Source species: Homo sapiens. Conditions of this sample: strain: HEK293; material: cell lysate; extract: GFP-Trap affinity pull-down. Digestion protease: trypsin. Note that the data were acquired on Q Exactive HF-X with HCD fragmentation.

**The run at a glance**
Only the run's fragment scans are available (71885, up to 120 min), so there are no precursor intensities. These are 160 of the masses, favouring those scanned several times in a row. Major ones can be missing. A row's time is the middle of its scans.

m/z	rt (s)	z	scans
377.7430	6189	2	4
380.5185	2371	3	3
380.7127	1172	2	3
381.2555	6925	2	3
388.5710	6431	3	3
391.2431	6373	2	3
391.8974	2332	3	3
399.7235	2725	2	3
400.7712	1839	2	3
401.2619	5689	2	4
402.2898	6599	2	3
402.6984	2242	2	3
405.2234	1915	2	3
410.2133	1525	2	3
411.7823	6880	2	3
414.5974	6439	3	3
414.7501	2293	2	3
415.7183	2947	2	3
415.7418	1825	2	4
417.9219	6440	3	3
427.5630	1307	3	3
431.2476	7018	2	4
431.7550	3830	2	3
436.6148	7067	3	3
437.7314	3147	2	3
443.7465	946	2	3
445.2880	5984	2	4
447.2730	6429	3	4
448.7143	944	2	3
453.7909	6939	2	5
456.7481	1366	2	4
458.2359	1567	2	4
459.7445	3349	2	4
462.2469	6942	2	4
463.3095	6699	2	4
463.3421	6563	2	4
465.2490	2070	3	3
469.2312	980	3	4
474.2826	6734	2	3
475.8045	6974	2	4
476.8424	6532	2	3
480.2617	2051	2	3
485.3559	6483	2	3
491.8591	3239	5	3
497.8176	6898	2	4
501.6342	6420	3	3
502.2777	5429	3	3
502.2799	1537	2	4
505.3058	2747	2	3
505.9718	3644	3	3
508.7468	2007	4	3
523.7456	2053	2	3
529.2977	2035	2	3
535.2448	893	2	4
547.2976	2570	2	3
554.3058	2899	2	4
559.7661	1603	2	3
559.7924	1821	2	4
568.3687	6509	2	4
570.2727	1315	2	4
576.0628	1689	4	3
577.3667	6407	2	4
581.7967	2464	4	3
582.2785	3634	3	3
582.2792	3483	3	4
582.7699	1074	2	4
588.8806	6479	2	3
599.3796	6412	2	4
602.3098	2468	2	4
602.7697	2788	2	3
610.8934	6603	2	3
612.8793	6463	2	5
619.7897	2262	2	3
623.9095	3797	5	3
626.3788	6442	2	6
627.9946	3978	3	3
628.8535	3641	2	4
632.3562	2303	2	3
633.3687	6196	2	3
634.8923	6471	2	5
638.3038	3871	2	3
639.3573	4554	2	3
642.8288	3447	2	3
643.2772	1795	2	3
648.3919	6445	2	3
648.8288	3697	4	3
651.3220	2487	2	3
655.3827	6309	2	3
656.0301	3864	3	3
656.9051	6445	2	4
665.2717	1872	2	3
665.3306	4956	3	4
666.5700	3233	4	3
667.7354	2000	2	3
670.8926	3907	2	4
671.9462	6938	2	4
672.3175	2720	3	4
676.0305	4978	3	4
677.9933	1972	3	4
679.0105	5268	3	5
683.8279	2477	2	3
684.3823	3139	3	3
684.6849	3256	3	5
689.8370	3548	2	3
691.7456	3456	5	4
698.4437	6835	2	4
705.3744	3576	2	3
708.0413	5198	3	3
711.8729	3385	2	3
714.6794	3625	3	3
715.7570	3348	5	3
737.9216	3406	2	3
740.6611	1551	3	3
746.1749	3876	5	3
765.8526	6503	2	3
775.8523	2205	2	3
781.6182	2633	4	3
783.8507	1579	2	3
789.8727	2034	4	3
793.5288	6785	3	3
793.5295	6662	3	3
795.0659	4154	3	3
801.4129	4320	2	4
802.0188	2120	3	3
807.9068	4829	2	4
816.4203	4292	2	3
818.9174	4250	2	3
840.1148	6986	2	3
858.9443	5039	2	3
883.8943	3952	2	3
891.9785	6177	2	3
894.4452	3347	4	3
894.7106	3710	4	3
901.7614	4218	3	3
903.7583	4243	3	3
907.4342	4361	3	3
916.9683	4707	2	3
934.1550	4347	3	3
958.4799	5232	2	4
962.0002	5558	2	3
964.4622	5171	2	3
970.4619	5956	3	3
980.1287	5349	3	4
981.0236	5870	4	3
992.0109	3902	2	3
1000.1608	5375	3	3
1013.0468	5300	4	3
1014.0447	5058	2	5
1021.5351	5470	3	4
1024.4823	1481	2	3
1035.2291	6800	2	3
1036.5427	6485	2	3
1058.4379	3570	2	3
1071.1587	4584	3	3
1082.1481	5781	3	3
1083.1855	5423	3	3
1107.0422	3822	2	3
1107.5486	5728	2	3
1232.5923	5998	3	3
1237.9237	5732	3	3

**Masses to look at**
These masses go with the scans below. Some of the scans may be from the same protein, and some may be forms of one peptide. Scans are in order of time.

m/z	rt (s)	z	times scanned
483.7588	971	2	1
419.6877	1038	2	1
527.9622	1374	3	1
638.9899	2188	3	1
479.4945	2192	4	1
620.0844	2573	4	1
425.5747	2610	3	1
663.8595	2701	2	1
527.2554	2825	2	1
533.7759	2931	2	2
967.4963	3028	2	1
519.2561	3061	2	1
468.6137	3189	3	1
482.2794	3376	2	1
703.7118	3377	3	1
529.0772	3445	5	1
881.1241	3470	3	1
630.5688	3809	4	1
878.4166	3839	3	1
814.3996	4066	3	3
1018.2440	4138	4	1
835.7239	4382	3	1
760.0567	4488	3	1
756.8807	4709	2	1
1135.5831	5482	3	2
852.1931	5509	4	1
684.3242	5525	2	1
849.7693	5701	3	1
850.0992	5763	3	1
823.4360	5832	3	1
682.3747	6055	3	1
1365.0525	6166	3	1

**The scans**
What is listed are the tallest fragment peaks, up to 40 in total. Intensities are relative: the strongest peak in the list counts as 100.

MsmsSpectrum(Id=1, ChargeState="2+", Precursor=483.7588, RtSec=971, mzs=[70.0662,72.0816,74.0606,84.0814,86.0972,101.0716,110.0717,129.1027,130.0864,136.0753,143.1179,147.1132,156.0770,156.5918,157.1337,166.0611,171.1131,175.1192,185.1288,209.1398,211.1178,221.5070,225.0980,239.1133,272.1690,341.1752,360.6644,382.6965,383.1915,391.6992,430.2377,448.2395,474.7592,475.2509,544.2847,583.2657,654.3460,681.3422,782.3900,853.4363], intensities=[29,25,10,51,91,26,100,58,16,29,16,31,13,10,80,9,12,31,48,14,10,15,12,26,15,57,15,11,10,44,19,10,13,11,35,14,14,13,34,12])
Assignment: ALTHNGTPR - confident
Peak assignments: 70.0662 -> immonium P | 74.0606 -> immonium T | 86.0972 -> immonium L/I | 110.0717 -> immonium H | 157.1337 -> a2 | 175.1192 -> y1 | 185.1288 -> b2 | 211.1178 -> internal TH-CO | 239.1133 -> internal TH | 272.1690 -> y2 | 341.1752 -> y6++ | 382.6965 -> y7-H2O++ | 391.6992 -> y7++ | 430.2377 -> y4 | 448.2395 -> y8++ | 474.7592 -> prec-H2O++ | 475.2509 -> prec-NH3++ | 544.2847 -> y5 | 681.3422 -> y6 | 782.3900 -> y7

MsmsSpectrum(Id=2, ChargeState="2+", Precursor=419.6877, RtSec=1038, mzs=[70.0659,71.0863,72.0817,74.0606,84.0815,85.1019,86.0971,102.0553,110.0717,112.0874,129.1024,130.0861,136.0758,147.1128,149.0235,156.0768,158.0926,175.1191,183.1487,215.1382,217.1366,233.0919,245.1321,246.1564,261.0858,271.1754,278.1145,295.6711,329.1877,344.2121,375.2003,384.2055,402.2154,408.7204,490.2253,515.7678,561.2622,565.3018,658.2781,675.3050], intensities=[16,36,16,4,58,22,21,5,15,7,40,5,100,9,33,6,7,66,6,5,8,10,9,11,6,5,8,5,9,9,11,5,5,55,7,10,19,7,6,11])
Assignment: YNADEAR - confident
Peak assignments: 102.0553 -> immonium E | 112.0874 -> immonium R-NH3 | 136.0758 -> immonium Y | 158.0926 -> y1-NH3 | 175.1191 -> y1 | 246.1564 -> y2 | 261.0858 -> b2-NH3 | 278.1145 -> b2 | 375.2003 -> y3 | 490.2253 -> y4 | 561.2622 -> y5 | 658.2781 -> y6-NH3 | 675.3050 -> y6

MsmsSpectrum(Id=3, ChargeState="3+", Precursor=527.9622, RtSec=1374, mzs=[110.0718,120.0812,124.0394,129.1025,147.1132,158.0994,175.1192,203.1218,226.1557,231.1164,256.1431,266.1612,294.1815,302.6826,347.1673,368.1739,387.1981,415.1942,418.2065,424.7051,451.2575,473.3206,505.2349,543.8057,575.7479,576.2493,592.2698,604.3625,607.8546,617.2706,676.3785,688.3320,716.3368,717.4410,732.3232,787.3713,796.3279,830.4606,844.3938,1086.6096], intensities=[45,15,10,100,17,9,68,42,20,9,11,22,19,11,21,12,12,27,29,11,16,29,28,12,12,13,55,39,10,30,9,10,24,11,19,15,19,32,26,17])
Assignment: MVHKPSGQIMAVKR - confident
Peak assignments: 110.0718 -> immonium H | 175.1192 -> y1 | 203.1218 -> a2 | 231.1164 -> b2 | 302.6826 -> y5++ | 368.1739 -> b3 | 424.7051 -> b8-NH3++ | 451.2575 -> y12+++ | 473.3206 -> y4 | 543.8057 -> y10++ | 604.3625 -> y5 | 607.8546 -> y11++ | 676.3785 -> y12++ | 717.4410 -> y6 | 1086.6096 -> y10

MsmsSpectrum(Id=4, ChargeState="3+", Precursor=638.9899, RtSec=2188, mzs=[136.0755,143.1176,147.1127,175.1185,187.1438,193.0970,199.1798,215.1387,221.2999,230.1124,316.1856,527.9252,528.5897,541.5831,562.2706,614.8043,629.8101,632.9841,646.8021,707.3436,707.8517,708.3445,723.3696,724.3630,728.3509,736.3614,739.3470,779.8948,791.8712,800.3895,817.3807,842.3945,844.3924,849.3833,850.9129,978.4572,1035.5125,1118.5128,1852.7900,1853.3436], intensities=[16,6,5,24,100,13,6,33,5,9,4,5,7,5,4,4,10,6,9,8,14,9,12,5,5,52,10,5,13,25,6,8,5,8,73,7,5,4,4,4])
Assignment: TLTQGGVTYRDQPWHR - fairly confident
Peak assignments: 136.0755 -> immonium Y | 175.1185 -> y1 | 187.1438 -> a2 | 215.1387 -> b2 | 230.1124 -> internal TQ | 316.1856 -> b3 | 629.8101 -> y9++ | 632.9841 -> prec-H2O+++ | 707.8517 -> y11++ | 723.3696 -> y5 | 736.3614 -> y12++ | 791.8712 -> y13-NH3++ | 800.3895 -> y13++ | 842.3945 -> y14-NH3++ | 850.9129 -> y14++

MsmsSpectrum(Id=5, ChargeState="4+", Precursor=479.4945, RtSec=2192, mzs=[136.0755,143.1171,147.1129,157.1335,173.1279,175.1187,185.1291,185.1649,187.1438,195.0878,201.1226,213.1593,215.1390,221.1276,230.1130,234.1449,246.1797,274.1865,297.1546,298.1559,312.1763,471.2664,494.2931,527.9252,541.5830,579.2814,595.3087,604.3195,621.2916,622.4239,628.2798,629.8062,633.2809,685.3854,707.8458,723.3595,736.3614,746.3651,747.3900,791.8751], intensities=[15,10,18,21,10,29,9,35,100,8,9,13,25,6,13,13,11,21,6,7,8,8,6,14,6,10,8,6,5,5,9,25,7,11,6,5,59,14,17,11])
The same neutral mass as scan 4, at another charge and at about the same time. Recurring here: scan 4's b2, y1, y5, y9++, y11++ and y12++.
Assignment: TLTQGGVTYRDQPWHR - confident
Peak assignments: 136.0755 -> immonium Y | 173.1279 -> internal VT-CO | 175.1187 -> y1 | 187.1438 -> a2 | 201.1226 -> internal VT | 215.1390 -> b2 | 230.1130 -> internal TQ | 298.1559 -> y4++ | 312.1763 -> y2 | 579.2814 -> y8++ | 595.3087 -> y4 | 621.2916 -> y9-NH3++ | 629.8062 -> y9++ | 707.8458 -> y11++ | 723.3595 -> y5 | 736.3614 -> y12++ | 791.8751 -> y13-NH3++

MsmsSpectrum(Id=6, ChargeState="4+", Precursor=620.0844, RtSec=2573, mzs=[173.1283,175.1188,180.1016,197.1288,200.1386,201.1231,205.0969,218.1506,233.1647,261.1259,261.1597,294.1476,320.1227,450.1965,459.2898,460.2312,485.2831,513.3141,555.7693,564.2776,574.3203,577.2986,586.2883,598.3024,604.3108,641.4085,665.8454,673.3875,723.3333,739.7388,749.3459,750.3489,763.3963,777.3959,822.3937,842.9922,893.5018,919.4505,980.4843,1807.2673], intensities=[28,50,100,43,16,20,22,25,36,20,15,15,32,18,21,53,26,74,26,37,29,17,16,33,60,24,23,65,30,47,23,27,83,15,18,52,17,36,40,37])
Assignment: IM[Oxidation]GPNYTPGKKEDLYLKPIQR - fairly confident
Peak assignments: 175.1188 -> y1 | 197.1288 -> b2-CH4SO | 261.1259 -> b2 | 513.3141 -> y4 | 641.4085 -> y5 | 739.7388 -> y19+++ | 842.9922 -> y14++

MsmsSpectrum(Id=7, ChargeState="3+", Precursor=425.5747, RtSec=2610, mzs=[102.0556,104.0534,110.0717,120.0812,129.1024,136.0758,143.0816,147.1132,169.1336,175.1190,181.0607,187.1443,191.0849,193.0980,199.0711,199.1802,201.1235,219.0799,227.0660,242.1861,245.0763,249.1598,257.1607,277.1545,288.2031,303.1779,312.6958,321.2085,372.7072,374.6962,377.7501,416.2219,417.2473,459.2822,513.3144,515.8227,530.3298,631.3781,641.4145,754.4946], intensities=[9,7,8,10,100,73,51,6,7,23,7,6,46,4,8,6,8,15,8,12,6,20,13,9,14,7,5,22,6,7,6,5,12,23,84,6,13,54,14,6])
Compared with scan 6, this peptide measures about 1202.61 Da lighter. Shared peaks include scan 6's y1, y4 and y5.
Assignment: EDLYLKPIQR - confident
Peak assignments: 102.0556 -> a1 | 136.0758 -> immonium Y | 175.1190 -> y1 | 227.0660 -> b2-H2O | 242.1861 -> internal LK | 245.0763 -> b2 | 249.1598 -> internal LY-CO | 257.1607 -> y4++ | 277.1545 -> internal LY | 303.1779 -> y2 | 312.6958 -> y5-NH3++ | 321.2085 -> y5++ | 377.7501 -> y6++ | 459.2822 -> y7++ | 513.3144 -> y4 | 515.8227 -> y8++ | 641.4145 -> y5 | 754.4946 -> y6

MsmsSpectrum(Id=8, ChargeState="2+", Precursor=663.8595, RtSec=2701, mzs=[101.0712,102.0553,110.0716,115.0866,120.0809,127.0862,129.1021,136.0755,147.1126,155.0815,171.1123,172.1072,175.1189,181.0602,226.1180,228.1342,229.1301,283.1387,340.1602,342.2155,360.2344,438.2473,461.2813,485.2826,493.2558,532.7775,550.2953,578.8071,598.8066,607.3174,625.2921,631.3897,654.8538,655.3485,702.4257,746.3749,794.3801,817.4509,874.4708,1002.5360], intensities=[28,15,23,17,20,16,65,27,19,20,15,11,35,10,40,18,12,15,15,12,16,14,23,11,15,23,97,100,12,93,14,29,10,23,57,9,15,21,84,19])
Assignment: EHASSLASAGLKR - fairly confident / HEASSLASAGLKR - doubtful
Peak assignments under the best match: 102.0553 -> a1 | 110.0716 -> immonium H | 175.1189 -> y1 | 625.2921 -> b6 | 631.3897 -> y6 | 654.8538 -> prec-H2O++ | 655.3485 -> prec-NH3++ | 702.4257 -> y7

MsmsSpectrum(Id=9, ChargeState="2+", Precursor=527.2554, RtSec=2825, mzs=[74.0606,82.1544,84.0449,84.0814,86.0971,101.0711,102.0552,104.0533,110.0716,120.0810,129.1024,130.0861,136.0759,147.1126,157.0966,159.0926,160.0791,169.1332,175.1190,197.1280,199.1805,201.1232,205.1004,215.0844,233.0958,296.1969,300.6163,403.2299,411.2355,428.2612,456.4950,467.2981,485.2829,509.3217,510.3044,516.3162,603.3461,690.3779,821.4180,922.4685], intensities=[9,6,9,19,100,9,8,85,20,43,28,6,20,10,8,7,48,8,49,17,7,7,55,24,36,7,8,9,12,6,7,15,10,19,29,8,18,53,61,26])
Assignment: MTMSSLVER - confident
Peak assignments: 74.0606 -> immonium T | 84.0449 -> immonium E-H2O | 86.0971 -> immonium L/I | 102.0552 -> immonium E | 104.0533 -> immonium M | 175.1190 -> y1 | 201.1232 -> internal SL | 205.1004 -> a2 | 215.0844 -> b2-H2O | 233.0958 -> b2 | 403.2299 -> y3 | 516.3162 -> y4 | 603.3461 -> y5 | 690.3779 -> y6 | 821.4180 -> y7 | 922.4685 -> y8

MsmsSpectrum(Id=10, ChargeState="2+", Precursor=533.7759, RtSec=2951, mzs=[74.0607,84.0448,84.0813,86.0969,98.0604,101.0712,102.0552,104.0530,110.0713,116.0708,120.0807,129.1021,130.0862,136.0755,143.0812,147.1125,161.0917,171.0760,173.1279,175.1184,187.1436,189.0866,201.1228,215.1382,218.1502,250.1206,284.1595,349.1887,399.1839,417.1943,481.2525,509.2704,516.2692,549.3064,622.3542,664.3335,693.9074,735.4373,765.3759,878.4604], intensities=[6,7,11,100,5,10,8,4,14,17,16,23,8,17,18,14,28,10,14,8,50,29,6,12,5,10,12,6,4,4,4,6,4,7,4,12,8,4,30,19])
Assignment: STLTDSLVCK - confident
Peak assignments: 74.0607 -> immonium T | 84.0813 -> immonium K-NH3 | 86.0969 -> immonium L/I | 129.1021 -> y1-H2O | 130.0862 -> y1-NH3 | 147.1125 -> y1 | 161.0917 -> a2 | 171.0760 -> b2-H2O | 173.1279 -> internal SL-CO | 187.1436 -> internal TL-CO | 189.0866 -> b2 | 201.1228 -> internal SL | 215.1382 -> internal TL | 250.1206 -> y2 | 284.1595 -> b3-H2O | 349.1887 -> y3 | 417.1943 -> internal LTDS | 481.2525 -> y9-H2O++ | 549.3064 -> y5 | 664.3335 -> y6 | 765.3759 -> y7 | 878.4604 -> y8

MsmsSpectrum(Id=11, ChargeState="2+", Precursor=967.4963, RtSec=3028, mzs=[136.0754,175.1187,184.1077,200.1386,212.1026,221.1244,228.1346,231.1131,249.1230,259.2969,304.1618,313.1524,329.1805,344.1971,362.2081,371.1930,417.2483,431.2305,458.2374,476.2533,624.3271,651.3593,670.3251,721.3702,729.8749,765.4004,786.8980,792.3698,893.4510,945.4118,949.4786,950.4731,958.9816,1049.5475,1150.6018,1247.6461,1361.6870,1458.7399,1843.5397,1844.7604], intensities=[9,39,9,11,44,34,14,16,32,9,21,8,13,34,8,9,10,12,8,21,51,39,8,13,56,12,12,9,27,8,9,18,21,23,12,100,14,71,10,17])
Assignment: FTLNPNPTGVQNPHIER - confident
Peak assignments: 175.1187 -> y1 | 184.1077 -> internal NP-CO | 200.1386 -> internal LN-CO | 212.1026 -> internal NP | 221.1244 -> a2 | 228.1346 -> internal LN | 231.1131 -> b2-H2O | 249.1230 -> b2 | 304.1618 -> y2 | 313.1524 -> internal NPT | 329.1805 -> internal TLN | 344.1971 -> b3-H2O | 362.2081 -> b3 | 417.2483 -> y3 | 458.2374 -> b4-H2O | 476.2533 -> b4 | 624.3271 -> y11++ | 651.3593 -> y5 | 670.3251 -> b6-NH3 | 721.3702 -> y13-NH3++ | 729.8749 -> y13++ | 765.4004 -> y6 | 786.8980 -> y14++ | 893.4510 -> y7 | 958.9816 -> prec-NH3++ | 1049.5475 -> y9 | 1150.6018 -> y10 | 1247.6461 -> y11 | 1361.6870 -> y12 | 1458.7399 -> y13

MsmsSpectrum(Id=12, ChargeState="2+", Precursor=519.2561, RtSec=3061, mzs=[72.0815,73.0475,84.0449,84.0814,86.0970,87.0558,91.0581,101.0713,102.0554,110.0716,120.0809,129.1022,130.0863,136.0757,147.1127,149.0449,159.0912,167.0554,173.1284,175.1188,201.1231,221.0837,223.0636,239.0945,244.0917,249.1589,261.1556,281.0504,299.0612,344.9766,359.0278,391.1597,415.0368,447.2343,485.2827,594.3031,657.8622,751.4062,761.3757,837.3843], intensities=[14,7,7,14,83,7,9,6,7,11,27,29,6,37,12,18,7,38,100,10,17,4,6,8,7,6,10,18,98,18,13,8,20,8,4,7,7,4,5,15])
Assignment: SINEFWNK - confident
Peak assignments: 84.0449 -> immonium E-H2O | 84.0814 -> immonium K-NH3 | 86.0970 -> immonium L/I | 87.0558 -> immonium N | 102.0554 -> immonium E | 120.0809 -> immonium F | 129.1022 -> y1-H2O | 130.0863 -> y1-NH3 | 147.1127 -> y1 | 159.0912 -> immonium W | 173.1284 -> a2 | 201.1231 -> b2 | 261.1556 -> y2 | 391.1597 -> internal NEF | 447.2343 -> y3 | 594.3031 -> y4 | 837.3843 -> y6

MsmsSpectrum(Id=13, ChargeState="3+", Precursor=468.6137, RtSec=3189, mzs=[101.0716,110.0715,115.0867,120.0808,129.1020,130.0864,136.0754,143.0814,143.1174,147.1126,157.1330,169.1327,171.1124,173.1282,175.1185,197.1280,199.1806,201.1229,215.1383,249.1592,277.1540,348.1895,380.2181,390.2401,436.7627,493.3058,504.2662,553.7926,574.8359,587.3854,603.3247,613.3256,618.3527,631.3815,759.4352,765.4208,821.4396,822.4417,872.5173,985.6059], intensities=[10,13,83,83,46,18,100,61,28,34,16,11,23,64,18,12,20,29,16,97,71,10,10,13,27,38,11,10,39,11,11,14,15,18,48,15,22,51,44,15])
Assignment: AALYILGDKAQLK - confident
Peak assignments: 101.0716 -> immonium Q | 115.0867 -> a2 | 129.1020 -> y1-H2O | 130.0864 -> y1-NH3 | 136.0754 -> immonium Y | 143.0814 -> b2 | 143.1174 -> internal LG-CO | 147.1126 -> y1 | 171.1124 -> internal LG | 249.1592 -> internal LY-CO | 277.1540 -> internal LY | 348.1895 -> internal ALY | 380.2181 -> y7++ | 390.2401 -> internal LYI | 436.7627 -> y8++ | 493.3058 -> y9++ | 574.8359 -> y10++ | 587.3854 -> y5 | 631.3815 -> y11++ | 759.4352 -> y7 | 872.5173 -> y8 | 985.6059 -> y9

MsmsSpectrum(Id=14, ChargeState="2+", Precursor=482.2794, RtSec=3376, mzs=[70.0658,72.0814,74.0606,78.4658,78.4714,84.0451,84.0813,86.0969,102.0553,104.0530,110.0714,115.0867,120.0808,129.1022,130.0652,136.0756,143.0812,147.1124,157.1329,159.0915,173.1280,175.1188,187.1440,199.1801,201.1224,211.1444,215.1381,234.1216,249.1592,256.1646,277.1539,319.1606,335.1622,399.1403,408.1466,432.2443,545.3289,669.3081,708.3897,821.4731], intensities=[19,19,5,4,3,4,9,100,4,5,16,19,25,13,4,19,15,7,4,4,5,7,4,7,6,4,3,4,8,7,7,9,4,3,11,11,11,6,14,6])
Against scan 13, the neutral mass is about 440.28 Da lighter. Recurring here: scan 13's b2 and y1. Moved by the same mass: that scan's y7 to 319.1606 (y3 here), y8 to 432.2443 (y4 here), y9 to 545.3289 (y5 here).
Assignment: AALYILGDK - confident
Peak assignments: 84.0813 -> immonium K-NH3 | 86.0969 -> immonium L/I | 115.0867 -> a2 | 129.1022 -> y1-H2O | 136.0756 -> immonium Y | 143.0812 -> b2 | 147.1124 -> y1 | 249.1592 -> internal LY-CO | 256.1646 -> b3 | 277.1539 -> internal LY | 319.1606 -> y3 | 432.2443 -> y4 | 545.3289 -> y5 | 708.3897 -> y6 | 821.4731 -> y7

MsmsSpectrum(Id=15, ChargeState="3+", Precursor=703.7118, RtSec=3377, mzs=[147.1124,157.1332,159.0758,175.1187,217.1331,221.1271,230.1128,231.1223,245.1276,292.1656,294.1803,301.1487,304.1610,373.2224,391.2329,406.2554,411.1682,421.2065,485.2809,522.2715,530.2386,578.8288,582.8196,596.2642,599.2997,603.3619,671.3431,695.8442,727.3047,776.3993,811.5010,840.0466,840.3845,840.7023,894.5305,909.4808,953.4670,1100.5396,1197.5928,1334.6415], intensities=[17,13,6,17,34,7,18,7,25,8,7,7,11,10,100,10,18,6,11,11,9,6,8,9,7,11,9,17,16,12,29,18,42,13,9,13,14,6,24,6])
Assignment: YKELLKHPFILMYEER - confident
Peak assignments: 175.1187 -> y1 | 292.1656 -> b2 | 304.1610 -> y2 | 421.2065 -> b3 | 578.8288 -> b9++ | 596.2642 -> y4 | 599.2997 -> y9++ | 727.3047 -> y5 | 840.3845 -> y6 | 909.4808 -> y14++ | 953.4670 -> y7 | 1100.5396 -> y8 | 1197.5928 -> y9 | 1334.6415 -> y10

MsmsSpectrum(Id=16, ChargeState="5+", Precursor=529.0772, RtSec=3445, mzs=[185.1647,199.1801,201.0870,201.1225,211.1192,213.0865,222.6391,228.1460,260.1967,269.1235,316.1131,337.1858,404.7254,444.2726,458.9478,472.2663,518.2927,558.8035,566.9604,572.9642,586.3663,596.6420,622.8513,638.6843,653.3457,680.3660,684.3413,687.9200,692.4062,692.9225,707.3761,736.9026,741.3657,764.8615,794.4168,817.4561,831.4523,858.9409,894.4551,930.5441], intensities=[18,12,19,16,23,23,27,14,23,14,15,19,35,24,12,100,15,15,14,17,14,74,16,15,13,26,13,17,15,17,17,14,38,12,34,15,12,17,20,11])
Assignment: ARPFPDGLAEDIDKGEVSARQELK - confident
Peak assignments: 201.0870 -> internal AE | 211.1192 -> b2-NH3 | 213.0865 -> internal PD | 228.1460 -> b2 | 260.1967 -> y2 | 316.1131 -> internal AED | 444.2726 -> a4 | 472.2663 -> b4 | 558.8035 -> y10++ | 572.9642 -> y15+++ | 596.6420 -> y16+++ | 622.8513 -> y11++ | 653.3457 -> y18+++ | 680.3660 -> y12++ | 684.3413 -> b6 | 736.9026 -> y13++ | 741.3657 -> b7 | 794.4168 -> y14++ | 858.9409 -> y15++ | 894.4551 -> y16++ | 930.5441 -> y8

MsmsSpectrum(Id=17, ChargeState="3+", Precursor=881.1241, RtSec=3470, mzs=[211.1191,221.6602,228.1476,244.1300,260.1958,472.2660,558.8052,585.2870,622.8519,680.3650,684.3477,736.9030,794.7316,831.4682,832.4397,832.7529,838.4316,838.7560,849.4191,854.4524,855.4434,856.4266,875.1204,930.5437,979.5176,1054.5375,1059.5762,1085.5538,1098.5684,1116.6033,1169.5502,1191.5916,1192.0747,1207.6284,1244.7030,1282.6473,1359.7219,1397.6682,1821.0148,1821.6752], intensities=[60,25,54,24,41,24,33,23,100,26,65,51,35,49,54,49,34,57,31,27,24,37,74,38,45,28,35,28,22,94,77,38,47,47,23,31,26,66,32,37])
The same neutral mass as scan 16, at another charge and at about the same time. Shared peaks include that scan's b4, b6, y2, y8, y10++, y11++, y12++ and y13++.
Assignment: ARPFPDGLAEDIDKGEVSARQELK - confident
Peak assignments: 211.1191 -> b2-NH3 | 228.1476 -> b2 | 244.1300 -> internal DK | 260.1958 -> y2 | 472.2660 -> b4 | 558.8052 -> y10++ | 585.2870 -> b11++ | 622.8519 -> y11++ | 680.3650 -> y12++ | 684.3477 -> b6 | 736.9030 -> y13++ | 831.4682 -> y7 | 854.4524 -> b8 | 856.4266 -> b16++ | 875.1204 -> prec-H2O+++ | 930.5437 -> y8 | 979.5176 -> y18++ | 1054.5375 -> b10 | 1059.5762 -> y9 | 1085.5538 -> y20++ | 1116.6033 -> y10 | 1169.5502 -> b11 | 1191.5916 -> b22++ | 1207.6284 -> y22++ | 1244.7030 -> y11 | 1282.6473 -> b12 | 1359.7219 -> y12 | 1397.6682 -> b13

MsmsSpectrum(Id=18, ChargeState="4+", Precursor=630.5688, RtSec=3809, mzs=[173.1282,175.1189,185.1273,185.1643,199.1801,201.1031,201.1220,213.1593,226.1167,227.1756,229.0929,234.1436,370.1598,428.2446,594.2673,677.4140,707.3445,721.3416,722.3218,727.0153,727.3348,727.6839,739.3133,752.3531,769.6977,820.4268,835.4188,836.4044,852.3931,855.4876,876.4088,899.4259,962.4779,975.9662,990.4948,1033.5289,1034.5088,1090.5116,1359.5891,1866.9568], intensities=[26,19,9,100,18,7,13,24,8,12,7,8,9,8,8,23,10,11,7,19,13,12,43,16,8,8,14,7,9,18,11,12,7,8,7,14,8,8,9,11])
Assignment: SIEDSIKSETHGSLEEAM[Oxidation]LTVVK - tentative
Peak assignments: 173.1282 -> y3++ | 201.1220 -> b2 | 1090.5116 -> b10

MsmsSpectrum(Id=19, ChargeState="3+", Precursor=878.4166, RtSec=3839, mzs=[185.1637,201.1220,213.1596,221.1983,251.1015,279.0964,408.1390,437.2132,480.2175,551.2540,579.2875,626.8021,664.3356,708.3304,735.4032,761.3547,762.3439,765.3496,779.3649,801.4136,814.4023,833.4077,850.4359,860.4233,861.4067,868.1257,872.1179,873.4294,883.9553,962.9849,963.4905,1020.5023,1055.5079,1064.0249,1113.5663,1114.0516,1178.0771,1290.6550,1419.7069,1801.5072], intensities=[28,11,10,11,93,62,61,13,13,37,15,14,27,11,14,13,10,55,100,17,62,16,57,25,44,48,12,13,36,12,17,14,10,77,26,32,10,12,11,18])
Assignment: DYEVSDSAPHLEGLAEFQENVRK - fairly confident
Peak assignments: 251.1015 -> a2 | 279.0964 -> b2 | 408.1390 -> b3 | 437.2132 -> internal HLEG | 883.9553 -> y15++ | 962.9849 -> y17++ | 963.4905 -> y17++ M+1 | 1020.5023 -> y18++ | 1055.5079 -> y19-NH3++ | 1064.0249 -> y19++ | 1113.5663 -> y20++ | 1178.0771 -> y21++ | 1290.6550 -> y11 | 1419.7069 -> y12

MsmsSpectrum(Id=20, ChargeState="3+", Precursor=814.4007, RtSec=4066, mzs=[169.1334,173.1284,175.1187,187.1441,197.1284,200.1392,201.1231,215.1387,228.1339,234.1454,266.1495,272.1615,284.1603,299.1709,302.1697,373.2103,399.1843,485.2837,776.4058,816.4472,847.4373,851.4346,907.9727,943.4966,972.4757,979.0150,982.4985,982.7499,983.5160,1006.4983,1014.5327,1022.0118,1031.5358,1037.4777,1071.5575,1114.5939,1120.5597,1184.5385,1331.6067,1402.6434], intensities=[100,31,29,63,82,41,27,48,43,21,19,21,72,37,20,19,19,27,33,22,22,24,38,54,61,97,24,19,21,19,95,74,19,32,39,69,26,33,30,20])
Assignment: SDPVVSYRETVSEESNVLCLSK - tentative
Peak assignments: 234.1454 -> y2 | 399.1843 -> b4 | 847.4373 -> y15++ | 972.4757 -> y17++ | 1022.0118 -> y18++ | 1071.5575 -> y19++
Likely interfering peptide: NIAFFSTNCVEGTAR, charge 2, m/z 815.39; its peaks: 175.1187 -> y1 | 228.1339 -> b2 | 299.1709 -> b3 | 1037.4777 -> y10 | 1184.5385 -> y11 | 1331.6067 -> y12 | 1402.6434 -> y13

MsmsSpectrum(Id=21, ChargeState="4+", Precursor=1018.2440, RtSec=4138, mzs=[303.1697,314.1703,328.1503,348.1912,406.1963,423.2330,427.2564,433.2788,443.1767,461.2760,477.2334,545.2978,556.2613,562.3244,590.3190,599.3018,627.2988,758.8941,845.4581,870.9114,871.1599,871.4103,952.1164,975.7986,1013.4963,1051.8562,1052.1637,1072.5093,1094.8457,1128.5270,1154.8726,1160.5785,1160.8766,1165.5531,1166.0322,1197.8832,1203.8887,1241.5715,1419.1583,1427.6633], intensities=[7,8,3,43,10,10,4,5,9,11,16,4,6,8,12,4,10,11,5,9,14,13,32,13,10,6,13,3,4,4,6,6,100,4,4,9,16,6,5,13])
Assignment: ALYLEPTEDLAPAQEVGEAPSQEDERSALDVASEQRR - fairly confident
Peak assignments: 328.1503 -> internal EPT | 348.1912 -> b3 | 406.1963 -> internal YLE | 423.2330 -> y7++ | 433.2788 -> a4 | 443.1767 -> internal PTED | 461.2760 -> b4 | 556.2613 -> internal PTEDL | 562.3244 -> a5 | 590.3190 -> b5 | 627.2988 -> internal PTEDLA | 758.8941 -> y13++ | 845.4581 -> y7 | 952.1164 -> y26+++ | 975.7986 -> y27+++ | 1013.4963 -> y28+++ | 1051.8562 -> y29+++ | 1072.5093 -> y19++ | 1094.8457 -> y30+++ | 1128.5270 -> y31+++ | 1160.8766 -> y32+++ | 1165.5531 -> y21++ | 1203.8887 -> y33+++ | 1241.5715 -> y34+++ | 1419.1583 -> y26-NH3++ | 1427.6633 -> y26++

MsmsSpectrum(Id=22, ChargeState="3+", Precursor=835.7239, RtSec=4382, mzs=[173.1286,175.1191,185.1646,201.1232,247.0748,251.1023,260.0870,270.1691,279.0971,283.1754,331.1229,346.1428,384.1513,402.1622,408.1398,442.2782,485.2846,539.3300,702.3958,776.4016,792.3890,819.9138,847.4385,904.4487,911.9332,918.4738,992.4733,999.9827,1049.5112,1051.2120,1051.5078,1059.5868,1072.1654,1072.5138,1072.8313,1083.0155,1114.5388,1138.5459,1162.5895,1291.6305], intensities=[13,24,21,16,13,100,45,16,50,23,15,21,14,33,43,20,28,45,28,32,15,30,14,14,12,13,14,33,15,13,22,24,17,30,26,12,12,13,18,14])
Against scan 19, this peptide measures about 128.08 Da lighter. The peaks in common include scan 19's b2 and b3. Shifted by that mass, divided by the ion's charge: scan 19's y11 to 1162.5895 (y10 here), y12 to 1291.6305 (y11 here), y15++ to 819.9138 (y14++ here), y19++ to 999.9827 (y18++ here), y20++ to 1049.5112 (y19++ here).
Assignment: DYEVSDSAPHLEGLAEFQENVR - fairly confident
Peak assignments: 175.1191 -> y1 | 251.1023 -> a2 | 279.0971 -> b2 | 408.1398 -> b3 | 792.3890 -> y6 | 819.9138 -> y14++ | 992.4733 -> y8 | 999.9827 -> y18++ | 1049.5112 -> y19++ | 1162.5895 -> y10 | 1291.6305 -> y11

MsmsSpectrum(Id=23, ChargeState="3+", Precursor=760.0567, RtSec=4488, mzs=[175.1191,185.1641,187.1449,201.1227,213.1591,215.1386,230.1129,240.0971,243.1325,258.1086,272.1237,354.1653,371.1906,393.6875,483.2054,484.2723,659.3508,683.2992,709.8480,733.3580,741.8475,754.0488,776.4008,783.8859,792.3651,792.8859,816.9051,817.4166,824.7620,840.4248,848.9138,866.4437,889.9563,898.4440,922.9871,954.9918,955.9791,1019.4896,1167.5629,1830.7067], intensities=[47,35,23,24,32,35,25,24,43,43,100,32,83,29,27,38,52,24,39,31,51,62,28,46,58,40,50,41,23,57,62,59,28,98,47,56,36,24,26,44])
Assignment: QELEVLTANIQDLKEEYSR - confident
Peak assignments: 175.1191 -> y1 | 230.1129 -> a2 | 240.0971 -> b2-H2O | 258.1086 -> b2 | 354.1653 -> b3-NH3 | 371.1906 -> b3 | 483.2054 -> b4-NH3 | 683.2992 -> y5 | 733.3580 -> y12++ | 754.0488 -> prec-H2O+++ | 783.8859 -> y13++ | 840.4248 -> y14++ | 866.4437 -> b8-H2O | 889.9563 -> y15++ | 1167.5629 -> y9

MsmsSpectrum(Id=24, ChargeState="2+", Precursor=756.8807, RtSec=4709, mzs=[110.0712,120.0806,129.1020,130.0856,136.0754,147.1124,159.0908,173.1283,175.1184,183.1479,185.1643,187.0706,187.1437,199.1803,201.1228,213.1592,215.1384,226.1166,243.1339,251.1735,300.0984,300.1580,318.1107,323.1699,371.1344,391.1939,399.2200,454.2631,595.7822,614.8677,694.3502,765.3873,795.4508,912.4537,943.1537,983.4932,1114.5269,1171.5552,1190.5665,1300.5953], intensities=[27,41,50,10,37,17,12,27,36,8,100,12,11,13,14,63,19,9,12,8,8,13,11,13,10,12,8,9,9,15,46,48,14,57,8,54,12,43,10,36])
Assignment: VLEGMAFAGFVSER - confident
Peak assignments: 120.0806 -> immonium F | 175.1184 -> y1 | 185.1643 -> a2 | 187.0706 -> internal EG | 213.1592 -> b2 | 215.1384 -> internal LE-CO | 243.1339 -> internal LE | 300.0984 -> internal EGM-H2O | 318.1107 -> internal EGM | 391.1939 -> y3 | 399.2200 -> b4 | 694.3502 -> y6 | 765.3873 -> y7 | 912.4537 -> y8 | 983.4932 -> y9 | 1114.5269 -> y10 | 1171.5552 -> y11 | 1300.5953 -> y12

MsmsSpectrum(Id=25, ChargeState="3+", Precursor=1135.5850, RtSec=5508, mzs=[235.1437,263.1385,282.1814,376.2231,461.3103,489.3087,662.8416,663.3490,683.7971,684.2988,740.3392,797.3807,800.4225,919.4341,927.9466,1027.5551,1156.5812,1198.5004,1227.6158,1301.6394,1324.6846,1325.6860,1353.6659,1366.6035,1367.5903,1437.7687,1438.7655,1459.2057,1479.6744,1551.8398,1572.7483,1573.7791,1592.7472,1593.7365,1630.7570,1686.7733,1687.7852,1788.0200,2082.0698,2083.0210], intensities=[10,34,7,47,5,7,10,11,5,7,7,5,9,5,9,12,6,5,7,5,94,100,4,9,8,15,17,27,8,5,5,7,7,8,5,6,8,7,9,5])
Assignment: VYLLPDGREEGAGGSAGGPALLPAEGAVFLTTYR - fairly confident
Peak assignments: 235.1437 -> a2 | 263.1385 -> b2 | 282.1814 -> internal PAL | 376.2231 -> b3 | 461.3103 -> a4 | 489.3087 -> b4 | 662.8416 -> y12++ | 663.3490 -> y12++ M+1 | 800.4225 -> y6 | 919.4341 -> b20-NH3++ | 927.9466 -> b20++ | 1027.5551 -> y9 | 1156.5812 -> y10 | 1227.6158 -> y11 | 1324.6846 -> y12 | 1325.6860 -> y12 M+1 | 1437.7687 -> y13 | 1438.7655 -> y13 M+1 | 1572.7483 -> b16 | 1686.7733 -> b18 | 1687.7852 -> b18 M+1

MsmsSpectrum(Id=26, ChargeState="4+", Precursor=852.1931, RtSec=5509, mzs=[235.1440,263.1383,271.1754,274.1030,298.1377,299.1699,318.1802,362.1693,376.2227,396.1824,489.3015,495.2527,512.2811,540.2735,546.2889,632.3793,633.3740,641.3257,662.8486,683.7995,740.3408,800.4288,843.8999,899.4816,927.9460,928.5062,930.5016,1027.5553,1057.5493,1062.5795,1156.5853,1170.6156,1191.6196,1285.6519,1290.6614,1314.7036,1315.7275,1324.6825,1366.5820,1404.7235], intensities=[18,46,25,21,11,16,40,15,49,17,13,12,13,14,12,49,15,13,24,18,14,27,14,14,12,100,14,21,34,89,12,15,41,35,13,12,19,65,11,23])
Assignment: VYLLPDGREEGAGGSAGGPALLPAEGAVFLTTYR with an M+1 precursor - fairly confident
Peak assignments: 235.1440 -> a2 | 263.1383 -> b2 | 298.1377 -> internal PAE | 318.1802 -> y5-H2O++ | 376.2227 -> b3 | 489.3015 -> b4 | 540.2735 -> y4 | 662.8486 -> y12++ | 800.4288 -> y6 | 843.8999 -> b18++ | 899.4816 -> y7 | 927.9460 -> b20++ | 1027.5553 -> y9 | 1156.5853 -> y10 | 1324.6825 -> y12

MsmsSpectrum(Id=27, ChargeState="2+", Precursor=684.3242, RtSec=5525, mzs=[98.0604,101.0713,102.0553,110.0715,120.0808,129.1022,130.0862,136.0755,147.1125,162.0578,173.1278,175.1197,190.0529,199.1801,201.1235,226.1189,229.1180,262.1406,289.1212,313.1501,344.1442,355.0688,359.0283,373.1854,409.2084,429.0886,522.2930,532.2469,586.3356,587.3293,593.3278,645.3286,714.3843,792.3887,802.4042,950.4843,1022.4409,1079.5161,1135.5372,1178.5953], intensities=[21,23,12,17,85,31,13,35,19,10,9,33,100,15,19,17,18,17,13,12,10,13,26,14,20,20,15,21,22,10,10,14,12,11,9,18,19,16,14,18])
Assignment: [Acetyl]-M[Oxidation]VEDELALFDK - confident
Peak assignments: 102.0553 -> immonium E | 120.0808 -> immonium F | 129.1022 -> y1-H2O | 130.0862 -> y1-NH3 | 147.1125 -> y1 | 162.0578 -> a1 | 190.0529 -> b1 | 201.1235 -> internal VE-CO | 229.1180 -> internal VE | 262.1406 -> y2 | 289.1212 -> b2 | 344.1442 -> internal VED | 409.2084 -> y3 | 522.2930 -> y4 | 593.3278 -> y5 | 950.4843 -> y8 | 1079.5161 -> y9 | 1178.5953 -> y10
Likely interfering peptide: TTQVPQFILDDFIQNDR, charge 3, m/z 684.01; its peaks: 175.1197 -> y1 | 532.2469 -> y4 | 645.3286 -> y5 | 802.4042 -> b7 | 1135.5372 -> y9

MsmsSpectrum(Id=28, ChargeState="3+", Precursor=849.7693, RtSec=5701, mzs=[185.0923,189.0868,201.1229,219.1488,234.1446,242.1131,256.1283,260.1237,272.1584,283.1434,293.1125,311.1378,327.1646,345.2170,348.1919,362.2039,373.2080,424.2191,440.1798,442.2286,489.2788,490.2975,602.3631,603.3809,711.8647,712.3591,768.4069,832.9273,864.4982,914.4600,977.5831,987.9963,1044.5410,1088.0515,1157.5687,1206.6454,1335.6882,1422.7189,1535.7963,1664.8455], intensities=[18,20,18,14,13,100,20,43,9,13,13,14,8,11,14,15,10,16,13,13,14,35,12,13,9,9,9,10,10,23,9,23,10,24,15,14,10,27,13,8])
Assignment: STAISLFYELSENDLNFIKQSK - confident
Peak assignments: 189.0868 -> b2 | 201.1229 -> internal IS | 234.1446 -> y2 | 242.1131 -> b3-H2O | 260.1237 -> b3 | 272.1584 -> internal AIS | 283.1434 -> internal FY-CO | 293.1125 -> internal YE | 311.1378 -> internal FY | 348.1919 -> internal SLF | 362.2039 -> y3 | 373.2080 -> b4 | 440.1798 -> internal FYE | 442.2286 -> b5-H2O | 490.2975 -> y4 | 603.3809 -> y5 | 711.8647 -> y12++ | 768.4069 -> y13++ | 832.9273 -> y14++ | 864.4982 -> y7 | 914.4600 -> y15++ | 977.5831 -> y8 | 987.9963 -> y16++ | 1044.5410 -> y17++ | 1088.0515 -> y18++ | 1206.6454 -> y10 | 1335.6882 -> y11 | 1422.7189 -> y12 | 1535.7963 -> y13 | 1664.8455 -> y14

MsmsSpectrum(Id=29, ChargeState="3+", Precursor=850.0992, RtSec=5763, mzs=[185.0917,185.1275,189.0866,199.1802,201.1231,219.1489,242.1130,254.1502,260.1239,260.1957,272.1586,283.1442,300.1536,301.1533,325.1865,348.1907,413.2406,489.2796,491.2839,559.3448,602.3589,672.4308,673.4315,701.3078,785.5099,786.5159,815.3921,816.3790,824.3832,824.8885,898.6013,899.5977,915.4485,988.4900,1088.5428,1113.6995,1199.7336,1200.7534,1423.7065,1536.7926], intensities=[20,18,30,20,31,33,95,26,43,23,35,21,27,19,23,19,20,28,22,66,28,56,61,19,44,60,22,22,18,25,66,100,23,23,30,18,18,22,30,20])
Against scan 28, this peptide measures about 0.99 Da heavier. Shared peaks include that scan's b2 and b3. Moved by the same mass, divided by the ion's charge: that scan's y4 to 491.2839, y12 to 1423.7065, y13 to 1536.7926, y16++ to 988.4900, y18++ to 1088.5428.
Assignment: STAISLFYELSENDLNFIKQ[Deamidated]SK - leaning
Peak assignments: 189.0866 -> b2 | 242.1130 -> b3-H2O | 254.1502 -> internal AIS-H2O | 260.1239 -> b3 | 272.1586 -> internal AIS | 348.1907 -> internal SLF | 491.2839 -> y4 | 988.4900 -> y16++ | 1088.5428 -> y18++ | 1423.7065 -> y12 | 1536.7926 -> y13

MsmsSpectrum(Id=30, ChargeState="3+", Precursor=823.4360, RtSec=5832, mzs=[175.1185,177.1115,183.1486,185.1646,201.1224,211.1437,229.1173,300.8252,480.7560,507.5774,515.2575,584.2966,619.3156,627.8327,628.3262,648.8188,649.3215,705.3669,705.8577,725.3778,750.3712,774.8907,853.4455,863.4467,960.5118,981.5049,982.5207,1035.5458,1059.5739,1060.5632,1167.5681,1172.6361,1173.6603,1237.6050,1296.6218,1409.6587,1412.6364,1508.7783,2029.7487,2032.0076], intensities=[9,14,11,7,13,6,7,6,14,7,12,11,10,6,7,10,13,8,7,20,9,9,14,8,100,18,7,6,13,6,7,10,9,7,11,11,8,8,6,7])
Assignment: GVRSDPLQQWELVPIEVFEAR - confident
Peak assignments: 175.1185 -> y1 | 183.1486 -> internal PL-CO | 201.1224 -> internal EV-CO | 211.1437 -> internal PL | 229.1173 -> internal EV | 480.7560 -> y8++ | 515.2575 -> b5 | 584.2966 -> b10++ | 648.8188 -> b11++ | 649.3215 -> b11++ M+1 | 705.3669 -> b12++ | 725.3778 -> b7 | 750.3712 -> y6 | 853.4455 -> b8 | 863.4467 -> y7 | 960.5118 -> y8 | 981.5049 -> b9 | 1059.5739 -> y9 | 1167.5681 -> b10 | 1296.6218 -> b11 | 1508.7783 -> b13

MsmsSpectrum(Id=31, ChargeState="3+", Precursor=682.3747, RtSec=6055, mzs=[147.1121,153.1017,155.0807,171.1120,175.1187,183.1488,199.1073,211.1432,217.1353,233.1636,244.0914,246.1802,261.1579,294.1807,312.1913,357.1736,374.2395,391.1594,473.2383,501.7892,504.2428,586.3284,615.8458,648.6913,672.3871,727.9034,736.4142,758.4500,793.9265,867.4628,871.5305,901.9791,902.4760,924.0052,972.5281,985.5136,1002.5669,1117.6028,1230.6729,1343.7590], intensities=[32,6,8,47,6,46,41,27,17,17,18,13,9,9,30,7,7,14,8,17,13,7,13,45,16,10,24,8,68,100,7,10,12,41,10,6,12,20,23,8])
Assignment: TPLFDQIIDMLRVEQVK - confident
Peak assignments: 147.1121 -> y1 | 171.1120 -> a2 | 183.1488 -> internal PL-CO | 199.1073 -> b2 | 211.1432 -> internal PL | 233.1636 -> internal LF-CO | 244.0914 -> internal DQ | 246.1802 -> y2 | 261.1579 -> internal LF | 294.1807 -> b3-H2O | 312.1913 -> b3 | 357.1736 -> internal DQI | 374.2395 -> y3 | 391.1594 -> internal FDQ | 473.2383 -> internal PLFD | 501.7892 -> y8++ | 504.2428 -> internal LFDQ | 615.8458 -> y10++ | 648.6913 -> y16+++ | 672.3871 -> y11++ | 727.9034 -> y12-NH3++ | 736.4142 -> y12++ | 758.4500 -> y6 | 793.9265 -> y13++ | 867.4628 -> y14++ | 871.5305 -> y7 | 924.0052 -> y15++ | 972.5281 -> y16++ | 1002.5669 -> y8 | 1117.6028 -> y9 | 1230.6729 -> y10 | 1343.7590 -> y11

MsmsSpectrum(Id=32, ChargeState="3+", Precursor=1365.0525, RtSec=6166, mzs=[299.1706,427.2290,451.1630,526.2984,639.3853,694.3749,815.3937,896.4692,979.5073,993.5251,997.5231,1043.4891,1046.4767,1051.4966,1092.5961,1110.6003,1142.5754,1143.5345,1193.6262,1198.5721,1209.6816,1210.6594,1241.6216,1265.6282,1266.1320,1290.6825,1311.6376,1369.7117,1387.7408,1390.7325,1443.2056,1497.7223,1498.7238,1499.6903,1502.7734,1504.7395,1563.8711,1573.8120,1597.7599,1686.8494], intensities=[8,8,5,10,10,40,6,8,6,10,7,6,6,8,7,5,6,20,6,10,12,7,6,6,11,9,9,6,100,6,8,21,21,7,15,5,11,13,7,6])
Assignment: VQAQVIQETIVPKEPPPEFEFIADPPSISAFDLDVVK - fairly confident
Peak assignments: 299.1706 -> b3 | 427.2290 -> b4 | 526.2984 -> b5 | 639.3853 -> b6 | 694.3749 -> y13++ | 896.4692 -> b8 | 979.5073 -> b9-H2O | 993.5251 -> y9 | 997.5231 -> b9 | 1092.5961 -> b10-H2O | 1110.6003 -> b10 | 1193.6262 -> y11 | 1209.6816 -> b11 | 1265.6282 -> y23++ | 1266.1320 -> y23++ M+1 | 1290.6825 -> y12 | 1369.7117 -> y13-H2O | 1387.7408 -> y13 | 1502.7734 -> y14 | 1563.8711 -> b14 | 1573.8120 -> y15

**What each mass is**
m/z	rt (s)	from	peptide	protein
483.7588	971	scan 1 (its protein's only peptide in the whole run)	ALTHNGTPR	RRAGC (rests on one peptide)
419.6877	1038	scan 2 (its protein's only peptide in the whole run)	YNADEAR	EIF1AY (or a close relative) (rests on one peptide)
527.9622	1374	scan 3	MVHKPSGQIMAVKR	MAP2K4
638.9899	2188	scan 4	TLTQGGVTYRDQPWHR	FHL3
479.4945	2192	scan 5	TLTQGGVTYRDQPWHR	FHL3
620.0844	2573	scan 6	IM[Oxidation]GPNYTPGKKEDLYLKPIQR	EEF2
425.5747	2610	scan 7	EDLYLKPIQR	EEF2
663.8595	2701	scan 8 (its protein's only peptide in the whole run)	EHASSLASAGLKR	ERC2 (rests on one peptide)
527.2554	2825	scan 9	MTMSSLVER	SBF1
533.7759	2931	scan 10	STLTDSLVCK	EEF2
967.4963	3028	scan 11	FTLNPNPTGVQNPHIER	MAP2K4
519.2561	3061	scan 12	SINEFWNK	SPC25
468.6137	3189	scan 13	AALYILGDKAQLK	SBF1
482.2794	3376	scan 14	AALYILGDK	SBF1
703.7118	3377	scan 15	YKELLKHPFILMYEER	MAP2K4
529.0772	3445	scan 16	ARPFPDGLAEDIDKGEVSARQELK	EEF2
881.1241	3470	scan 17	ARPFPDGLAEDIDKGEVSARQELK	EEF2
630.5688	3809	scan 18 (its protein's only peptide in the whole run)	SIEDSIKSETHGSLEEAM[Oxidation]LTVVK (uncertain)	ANXA8 (or a close relative), if the peptide is right (rests on one peptide)
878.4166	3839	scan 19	DYEVSDSAPHLEGLAEFQENVRK	SPC25
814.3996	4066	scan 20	SDPVVSYRETVSEESNVLCLSK (uncertain)	EEF2, if the peptide is right
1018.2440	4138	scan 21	ALYLEPTEDLAPAQEVGEAPSQEDERSALDVASEQRR	SBF1
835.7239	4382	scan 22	DYEVSDSAPHLEGLAEFQENVR	SPC25
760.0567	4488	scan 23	QELEVLTANIQDLKEEYSR	SPC25
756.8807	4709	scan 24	VLEGMAFAGFVSER	SBF1
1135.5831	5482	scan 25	VYLLPDGREEGAGGSAGGPALLPAEGAVFLTTYR	SBF1
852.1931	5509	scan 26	VYLLPDGREEGAGGSAGGPALLPAEGAVFLTTYR with an M+1 precursor	SBF1
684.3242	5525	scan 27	[Acetyl]-M[Oxidation]VEDELALFDK	SPC25
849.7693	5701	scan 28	STAISLFYELSENDLNFIKQSK	EEF2
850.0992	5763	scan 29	STAISLFYELSENDLNFIKQ[Deamidated]SK (uncertain)	EEF2, if the peptide is right
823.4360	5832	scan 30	GVRSDPLQQWELVPIEVFEAR	SBF1
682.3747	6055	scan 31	TPLFDQIIDMLRVEQVK	ALDH18A1
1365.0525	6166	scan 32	VQAQVIQETIVPKEPPPEFEFIADPPSISAFDLDVVK	SF3A1

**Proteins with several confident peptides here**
- Scans 3, 11 and 15: 3 peptides of Dual specificity mitogen-activated protein kinase kinase 4 (MAP2K4, P45985). These scans cover residues 59-75, 119-132 and 358-373 of its 399 residues.
- Scans 6, 7, 10, 16, 17 and 28: 5 peptides of Elongation factor 2 (EEF2, P13639). These scans cover residues 33-42, 72-93, 429-449 and 606-629 of its 858 residues. Scans 20 and 29 may belong here too.
- Scans 9, 13, 14, 21, 24, 25, 26 and 30: 7 peptides of Myotubularin-related protein 5 (SBF1, O95248). These scans cover residues 420-433, 697-733, 903-936, 1117-1125 and 1325-1358 of its 1868 residues.
- Scans 12, 19, 22, 23 and 27: 5 peptides of Kinetochore protein Spc25 (SPC25, Q9HBM1). These scans cover residues 1-19, 94-112 and 181-203 of its 224 residues.